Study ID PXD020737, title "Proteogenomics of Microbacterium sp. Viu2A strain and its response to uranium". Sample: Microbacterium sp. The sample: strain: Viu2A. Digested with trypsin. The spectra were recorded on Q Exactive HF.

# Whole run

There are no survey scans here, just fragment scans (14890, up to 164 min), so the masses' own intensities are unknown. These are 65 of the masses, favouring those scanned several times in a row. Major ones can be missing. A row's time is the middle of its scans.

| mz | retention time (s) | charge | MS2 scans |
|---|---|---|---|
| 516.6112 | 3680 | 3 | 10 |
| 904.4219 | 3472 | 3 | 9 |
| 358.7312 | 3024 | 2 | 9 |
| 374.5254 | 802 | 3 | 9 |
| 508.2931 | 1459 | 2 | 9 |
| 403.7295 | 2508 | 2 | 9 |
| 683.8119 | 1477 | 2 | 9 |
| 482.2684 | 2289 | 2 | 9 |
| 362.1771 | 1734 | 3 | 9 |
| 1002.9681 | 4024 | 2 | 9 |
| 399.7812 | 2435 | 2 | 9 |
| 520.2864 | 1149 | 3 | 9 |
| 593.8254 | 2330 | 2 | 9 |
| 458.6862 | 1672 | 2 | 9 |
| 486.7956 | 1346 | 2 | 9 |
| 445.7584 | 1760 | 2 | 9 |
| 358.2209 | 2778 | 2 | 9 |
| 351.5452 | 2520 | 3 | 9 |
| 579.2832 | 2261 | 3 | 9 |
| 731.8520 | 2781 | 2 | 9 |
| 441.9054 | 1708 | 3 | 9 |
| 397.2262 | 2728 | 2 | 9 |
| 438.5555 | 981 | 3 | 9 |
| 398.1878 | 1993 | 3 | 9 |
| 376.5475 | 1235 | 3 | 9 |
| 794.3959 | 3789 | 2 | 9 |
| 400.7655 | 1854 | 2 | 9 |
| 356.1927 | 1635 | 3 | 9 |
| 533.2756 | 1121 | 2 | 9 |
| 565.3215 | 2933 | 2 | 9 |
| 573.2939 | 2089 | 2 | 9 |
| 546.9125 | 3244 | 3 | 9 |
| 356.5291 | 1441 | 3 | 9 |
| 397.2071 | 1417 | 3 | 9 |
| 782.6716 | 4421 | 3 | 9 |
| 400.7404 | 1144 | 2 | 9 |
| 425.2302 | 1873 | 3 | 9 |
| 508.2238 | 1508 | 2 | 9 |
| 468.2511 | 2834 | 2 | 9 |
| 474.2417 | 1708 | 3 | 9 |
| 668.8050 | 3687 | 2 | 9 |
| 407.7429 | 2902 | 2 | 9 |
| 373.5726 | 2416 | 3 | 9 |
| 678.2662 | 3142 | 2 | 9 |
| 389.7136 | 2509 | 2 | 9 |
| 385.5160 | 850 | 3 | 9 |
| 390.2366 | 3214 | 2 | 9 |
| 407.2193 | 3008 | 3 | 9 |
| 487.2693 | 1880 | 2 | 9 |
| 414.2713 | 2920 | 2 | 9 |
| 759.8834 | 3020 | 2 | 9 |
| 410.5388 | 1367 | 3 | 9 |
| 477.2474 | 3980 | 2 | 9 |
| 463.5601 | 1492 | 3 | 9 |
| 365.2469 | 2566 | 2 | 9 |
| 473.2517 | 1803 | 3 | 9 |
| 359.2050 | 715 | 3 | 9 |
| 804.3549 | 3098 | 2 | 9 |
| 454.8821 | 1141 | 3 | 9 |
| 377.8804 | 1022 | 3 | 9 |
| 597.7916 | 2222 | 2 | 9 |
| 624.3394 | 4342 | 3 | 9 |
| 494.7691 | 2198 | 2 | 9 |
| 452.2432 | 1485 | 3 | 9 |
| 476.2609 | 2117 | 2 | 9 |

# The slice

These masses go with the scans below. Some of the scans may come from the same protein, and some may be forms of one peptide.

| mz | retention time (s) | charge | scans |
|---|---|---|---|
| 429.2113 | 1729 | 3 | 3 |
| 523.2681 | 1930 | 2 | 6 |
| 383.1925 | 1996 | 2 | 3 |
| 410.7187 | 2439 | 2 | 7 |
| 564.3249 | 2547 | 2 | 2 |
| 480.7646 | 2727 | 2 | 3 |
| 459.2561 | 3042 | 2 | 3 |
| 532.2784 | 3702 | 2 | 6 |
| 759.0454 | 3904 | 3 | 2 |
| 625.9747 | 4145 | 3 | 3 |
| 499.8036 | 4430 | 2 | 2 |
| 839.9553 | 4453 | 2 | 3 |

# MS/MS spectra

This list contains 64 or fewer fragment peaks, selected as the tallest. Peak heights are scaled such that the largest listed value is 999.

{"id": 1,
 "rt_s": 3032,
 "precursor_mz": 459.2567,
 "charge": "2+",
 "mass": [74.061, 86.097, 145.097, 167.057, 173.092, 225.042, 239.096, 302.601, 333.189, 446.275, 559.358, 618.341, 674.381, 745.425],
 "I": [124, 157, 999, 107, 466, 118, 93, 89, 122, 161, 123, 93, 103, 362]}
Rank 1: TAADLLGTR (99%)
Labelled peaks: 333.189 is y3 +GTR, 446.275 is y4 +L, 559.358 is y5 +L, 674.381 is y6 +D, 745.425 is y7 +A, 173.092 is b2 +TA, 74.061 is a1, 145.097 is a2, 86.097 is imm. L/I

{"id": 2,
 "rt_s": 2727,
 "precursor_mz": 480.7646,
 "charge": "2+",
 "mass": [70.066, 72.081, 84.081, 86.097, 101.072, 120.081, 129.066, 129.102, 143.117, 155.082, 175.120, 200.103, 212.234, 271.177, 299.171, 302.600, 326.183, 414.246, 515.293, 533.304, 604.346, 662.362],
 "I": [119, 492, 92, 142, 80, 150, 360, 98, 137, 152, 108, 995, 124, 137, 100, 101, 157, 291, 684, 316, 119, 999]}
Rank 1: GAAVFTAPAR (99%)
Labelled peaks: 175.120 is y1 +R, 414.246 is y4 +APA, 515.293 is y5 +T, 662.362 is y6 +F, 129.066 is b2 +GA, 200.103 is b3 +A, 299.171 is b4 +V, 326.183 is y3-NH3, 101.072 is a2, 271.177 is a4, 70.066 is imm. P, 72.081 is imm. V, 120.081 is imm. F

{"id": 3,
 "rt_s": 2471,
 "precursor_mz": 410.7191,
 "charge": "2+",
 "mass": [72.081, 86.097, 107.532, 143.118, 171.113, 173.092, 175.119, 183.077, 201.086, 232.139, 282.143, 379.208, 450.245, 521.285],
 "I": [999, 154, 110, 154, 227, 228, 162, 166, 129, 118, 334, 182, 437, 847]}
Rank 1: EAVAAFGR (99%)
Labelled peaks: 175.119 is y1 +R, 232.139 is y2 +G, 379.208 is y3 +F, 450.245 is y4 +A, 521.285 is y5 +A, 201.086 is b2 +EA, 183.077 is b2-H2O, 282.143 is b3-H2O, 173.092 is a2, 143.118 is int AV-CO, 171.113 is int AV, 72.081 is imm. V

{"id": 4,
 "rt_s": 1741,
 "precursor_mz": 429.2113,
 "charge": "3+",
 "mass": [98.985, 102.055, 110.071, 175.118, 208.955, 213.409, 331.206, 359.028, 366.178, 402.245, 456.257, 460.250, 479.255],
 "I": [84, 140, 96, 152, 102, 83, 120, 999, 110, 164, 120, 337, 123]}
Rank 1: VHEIM(ox)AEEGVR (99%)
Labelled peaks: 175.118 is y1 +R, 331.206 is y3 +GV, 460.250 is y4 +E, 366.178 is b3 +VHE, 479.255 is b4 +I, 102.055 is imm. E, 110.071 is imm. H

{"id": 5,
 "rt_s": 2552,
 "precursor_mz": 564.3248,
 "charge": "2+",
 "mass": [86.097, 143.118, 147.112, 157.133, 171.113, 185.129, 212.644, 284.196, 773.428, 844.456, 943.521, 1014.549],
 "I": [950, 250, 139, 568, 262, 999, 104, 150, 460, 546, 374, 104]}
Rank 1: IAVADGQQVVK (99%)
Labelled peaks: 147.112 is y1 +K, 773.428 is y7, 844.456 is y8 +A, 943.521 is y9 +V, 1014.549 is y10 +A, 185.129 is b2 +IA, 284.196 is b3 +V, 157.133 is a2, 143.118 is int AV-CO, 171.113 is int AV, 86.097 is imm. L/I

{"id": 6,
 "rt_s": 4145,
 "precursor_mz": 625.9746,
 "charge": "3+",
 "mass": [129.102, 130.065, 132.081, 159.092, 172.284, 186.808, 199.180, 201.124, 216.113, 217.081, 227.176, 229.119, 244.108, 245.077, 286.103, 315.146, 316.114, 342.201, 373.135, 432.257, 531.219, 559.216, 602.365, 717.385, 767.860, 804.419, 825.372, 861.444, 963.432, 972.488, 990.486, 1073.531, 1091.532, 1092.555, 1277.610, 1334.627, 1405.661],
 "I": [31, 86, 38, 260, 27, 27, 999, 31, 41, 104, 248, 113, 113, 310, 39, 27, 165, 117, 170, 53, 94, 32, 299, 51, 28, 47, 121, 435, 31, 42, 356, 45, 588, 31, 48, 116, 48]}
Rank 1: LLDEAGWTEGSDGIREK (99%)
Labelled peaks: 432.257 is y3 +REK, 602.365 is y5 +GI, 717.385 is y6 +D, 804.419 is y7 +S, 861.444 is y8 +G, 990.486 is y9 +E, 1091.532 is y10 +T, 1277.610 is y11 +W, 1334.627 is y12 +G, 1405.661 is y13 +A, 767.860 is y14²⁺ +E, 825.372 is y15²⁺ +D, 227.176 is b2 +LL, 342.201 is b3 +D, 129.102 is y1-H2O, 972.488 is y9-H2O, 1073.531 is y10-H2O, 199.180 is a2, 201.124 is int LD-CO, 216.113 is int GW-CO, 217.081 is int DE-CO, 229.119 is int LD, 244.108 is int GW, 245.077 is int DE, 315.146 is int AGW, 316.114 is int DEA, 373.135 is int DEAG, 159.092 is imm. W

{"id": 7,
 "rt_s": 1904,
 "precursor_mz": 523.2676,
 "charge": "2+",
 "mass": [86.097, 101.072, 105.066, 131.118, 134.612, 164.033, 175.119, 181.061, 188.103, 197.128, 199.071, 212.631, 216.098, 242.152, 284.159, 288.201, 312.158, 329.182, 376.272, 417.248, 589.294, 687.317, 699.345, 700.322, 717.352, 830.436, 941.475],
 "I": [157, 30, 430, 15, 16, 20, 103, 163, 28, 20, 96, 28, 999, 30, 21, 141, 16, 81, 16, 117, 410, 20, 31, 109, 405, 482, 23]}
Rank 1: SQIQGDELR (99%)
Labelled peaks: 175.119 is y1 +R, 288.201 is y2 +L, 417.248 is y3 +E, 589.294 is y5 +GD, 717.352 is y6 +Q, 830.436 is y7 +I, 216.098 is b2 +SQ, 329.182 is b3 +I, 699.345 is y6-H2O, 700.322 is y6-NH3, 941.475 is y8-NH3, 199.071 is b2-NH3, 312.158 is b3-NH3, 188.103 is a2, 242.152 is int QI, 86.097 is imm. L/I, 101.072 is imm. Q

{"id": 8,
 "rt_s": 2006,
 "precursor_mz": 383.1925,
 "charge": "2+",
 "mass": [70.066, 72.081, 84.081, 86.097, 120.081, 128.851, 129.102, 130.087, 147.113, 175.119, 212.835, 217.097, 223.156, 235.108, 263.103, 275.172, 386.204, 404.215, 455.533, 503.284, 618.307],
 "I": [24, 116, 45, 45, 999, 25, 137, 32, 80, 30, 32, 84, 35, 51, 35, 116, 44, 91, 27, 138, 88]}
Rank 1: FDVEGAK (99%)
Labelled peaks: 147.113 is y1 +K, 275.172 is y3 +GA, 404.215 is y4 +E, 503.284 is y5 +V, 618.307 is y6 +D, 263.103 is b2 +FD, 129.102 is y1-H2O, 130.087 is y1-NH3, 386.204 is y4-H2O, 235.108 is a2, 72.081 is imm. V, 84.081 is imm. K-NH3, 120.081 is imm. F

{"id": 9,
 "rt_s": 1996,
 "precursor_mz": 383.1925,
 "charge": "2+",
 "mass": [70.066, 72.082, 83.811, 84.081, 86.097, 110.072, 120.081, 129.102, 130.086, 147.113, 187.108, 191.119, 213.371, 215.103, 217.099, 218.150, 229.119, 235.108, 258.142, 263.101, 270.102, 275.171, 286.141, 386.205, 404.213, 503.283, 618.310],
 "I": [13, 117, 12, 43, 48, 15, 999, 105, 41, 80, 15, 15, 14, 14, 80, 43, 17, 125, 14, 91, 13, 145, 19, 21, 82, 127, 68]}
Same precursor as scan 8 and at about the same time. The peaks in common include that scan's b2, y1, y3, y4, y5 and y6.
Rank 1: FDVEGAK (99%)
Labelled peaks: 147.113 is y1 +K, 218.150 is y2 +A, 275.171 is y3 +G, 404.213 is y4 +E, 503.283 is y5 +V, 618.310 is y6 +D, 263.101 is b2 +FD, 129.102 is y1-H2O, 130.086 is y1-NH3, 258.142 is y3-NH3, 386.205 is y4-H2O, 235.108 is a2, 187.108 is int DV-CO, 215.103 is int DV, 229.119 is int VE, 286.141 is int VEG, 72.082 is imm. V, 84.081 is imm. K-NH3, 120.081 is imm. F

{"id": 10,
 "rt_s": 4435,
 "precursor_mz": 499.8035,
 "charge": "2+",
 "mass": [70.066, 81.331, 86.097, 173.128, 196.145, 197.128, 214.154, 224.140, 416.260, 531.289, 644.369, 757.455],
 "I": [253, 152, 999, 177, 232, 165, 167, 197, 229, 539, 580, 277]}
Rank 1: QLIIDGIAR (99%)
Labelled peaks: 416.260 is y4, 531.289 is y5 +D, 644.369 is y6 +I, 757.455 is y7 +I, 224.140 is b2-H2O, 214.154 is a2, 86.097 is imm. L/I

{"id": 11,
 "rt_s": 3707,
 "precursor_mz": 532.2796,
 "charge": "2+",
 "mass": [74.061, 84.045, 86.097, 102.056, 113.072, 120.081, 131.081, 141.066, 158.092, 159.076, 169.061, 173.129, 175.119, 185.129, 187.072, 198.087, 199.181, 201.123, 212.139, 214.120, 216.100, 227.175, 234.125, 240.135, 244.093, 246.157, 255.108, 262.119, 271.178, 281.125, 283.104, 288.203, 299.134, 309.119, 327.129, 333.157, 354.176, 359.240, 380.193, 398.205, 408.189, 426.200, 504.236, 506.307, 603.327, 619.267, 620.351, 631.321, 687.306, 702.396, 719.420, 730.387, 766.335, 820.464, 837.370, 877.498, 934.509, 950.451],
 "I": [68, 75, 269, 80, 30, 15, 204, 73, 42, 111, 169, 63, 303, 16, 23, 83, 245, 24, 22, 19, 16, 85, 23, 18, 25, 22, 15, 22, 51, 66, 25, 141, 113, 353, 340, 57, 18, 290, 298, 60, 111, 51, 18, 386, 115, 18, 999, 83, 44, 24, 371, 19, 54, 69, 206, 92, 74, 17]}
Rank 1: EGGTVNFAIR (99%)
Labelled peaks: 175.119 is y1 +R, 288.203 is y2 +I, 359.240 is y3 +A, 506.307 is y4 +F, 620.351 is y5 +N, 719.420 is y6 +V, 820.464 is y7 +T, 934.509 is y9 +GG, 187.072 is b2 +EG, 244.093 is b3 +G, 158.092 is y1-NH3, 271.178 is y2-NH3, 603.327 is y5-NH3, 702.396 is y6-NH3, 169.061 is b2-H2O, 327.129 is b4-H2O, 426.200 is b5-H2O, 687.306 is b7-H2O, 102.056 is a1, 159.076 is a2, 216.100 is a3, 173.129 is int TV-CO, 185.129 is int AI, 201.123 is int TV, 214.120 is int VN, 234.125 is int NF-CO, 262.119 is int NF, 333.157 is int NFA, 74.061 is imm. T, 84.045 is imm. E-H2O, 86.097 is imm. L/I, 120.081 is imm. F

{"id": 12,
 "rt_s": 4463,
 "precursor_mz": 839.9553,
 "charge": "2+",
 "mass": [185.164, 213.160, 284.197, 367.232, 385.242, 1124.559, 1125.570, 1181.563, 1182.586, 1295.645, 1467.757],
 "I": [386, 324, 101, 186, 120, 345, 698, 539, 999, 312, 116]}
Rank 1: IVATLGPATSTYETVR (90%)
Labelled peaks: 1124.559 is y10, 213.160 is b2 +IV, 284.197 is b3 +A, 385.242 is b4 +T, 367.232 is b4-H2O, 185.164 is a2

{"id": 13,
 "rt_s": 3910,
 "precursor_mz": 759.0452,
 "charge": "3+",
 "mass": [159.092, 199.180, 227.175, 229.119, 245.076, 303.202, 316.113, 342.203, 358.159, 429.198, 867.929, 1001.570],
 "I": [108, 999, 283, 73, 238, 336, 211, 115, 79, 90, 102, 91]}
Compared with scan 6, the neutral mass is about 399.21 Da heavier. Recurring here: that scan's b2 and b3. Moved by the same mass: that scan's y5 to 1001.570 (y9 here).
Rank 1: LLDEAGWTEGSDGIREKDGVK (60%)
Labelled peaks: 303.202 is y3 +GVK, 1001.570 is y9, 227.175 is b2 +LL, 342.203 is b3 +D, 199.180 is a2, 229.119 is int LD, 245.076 is int DE, 316.113 is int DEA, 358.159 is int LDE, 429.198 is int LDEA, 159.092 is imm. W

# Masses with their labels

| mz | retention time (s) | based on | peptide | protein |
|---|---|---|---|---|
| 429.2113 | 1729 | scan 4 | VHEIM(ox)AEEGVR | pyk |
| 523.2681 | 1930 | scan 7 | SQIQGDELR | YajQ family cyclic di-GMP-binding protein (A0ACD4B4C5) |
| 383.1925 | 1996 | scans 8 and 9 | FDVEGAK | ABC transporter family substrate-binding protein (A0AAD4A024) |
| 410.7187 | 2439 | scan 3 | EAVAAFGR | ATP-grasp domain-containing protein (A0A4Y4B6G9) |
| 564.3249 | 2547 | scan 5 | IAVADGQQVVK | ATP-grasp domain-containing protein (A0A4Y4B6G9) |
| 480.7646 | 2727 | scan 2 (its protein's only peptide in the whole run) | GAAVFTAPAR | Alpha/beta hydrolase (A0AAD3X264) (rests on one peptide) |
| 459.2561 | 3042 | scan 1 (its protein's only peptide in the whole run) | TAADLLGTR | Uncharacterized protein (A0ACD4B4L3) (rests on one peptide) |
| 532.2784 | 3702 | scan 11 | EGGTVNFAIR | ABC transporter family substrate-binding protein (A0AAD4A024) |
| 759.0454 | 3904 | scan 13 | LLDEAGWTEGSDGIREKDGVK (uncertain) | ABC transporter family substrate-binding protein (A0AAD4A024), if the peptide is right |
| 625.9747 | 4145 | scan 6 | LLDEAGWTEGSDGIREK | ABC transporter family substrate-binding protein (A0AAD4A024) |
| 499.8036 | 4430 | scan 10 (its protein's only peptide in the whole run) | QLIIDGIAR | GntR family transcriptional regulator (A0AAJ6AMJ2) (rests on one peptide) |
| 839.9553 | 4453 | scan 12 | IVATLGPATSTYETVR | pyk |

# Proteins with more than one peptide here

- Scans 3 and 5: 2 peptides of ATP-grasp domain-containing protein (F6W70_15260, A0A4Y4B6G9, Microbacterium maritypicum). These scans cover residues 189-196 and 533-543 of its 588 residues.
- Scans 4 and 12: 2 peptides of Pyruvate kinase (pyk, A0AAD4A091, Microbacterium maritypicum). These scans cover residues 6-21 and 201-211 of its 482 residues.
- Scans 6, 8, 9 and 11: 3 peptides of ABC transporter family substrate-binding protein (F6W70_09620, A0AAD4A024, Microbacterium maritypicum). These scans cover residues 57-66, 376-382 and 384-400 of its 569 residues. Scan 13 may belong here too.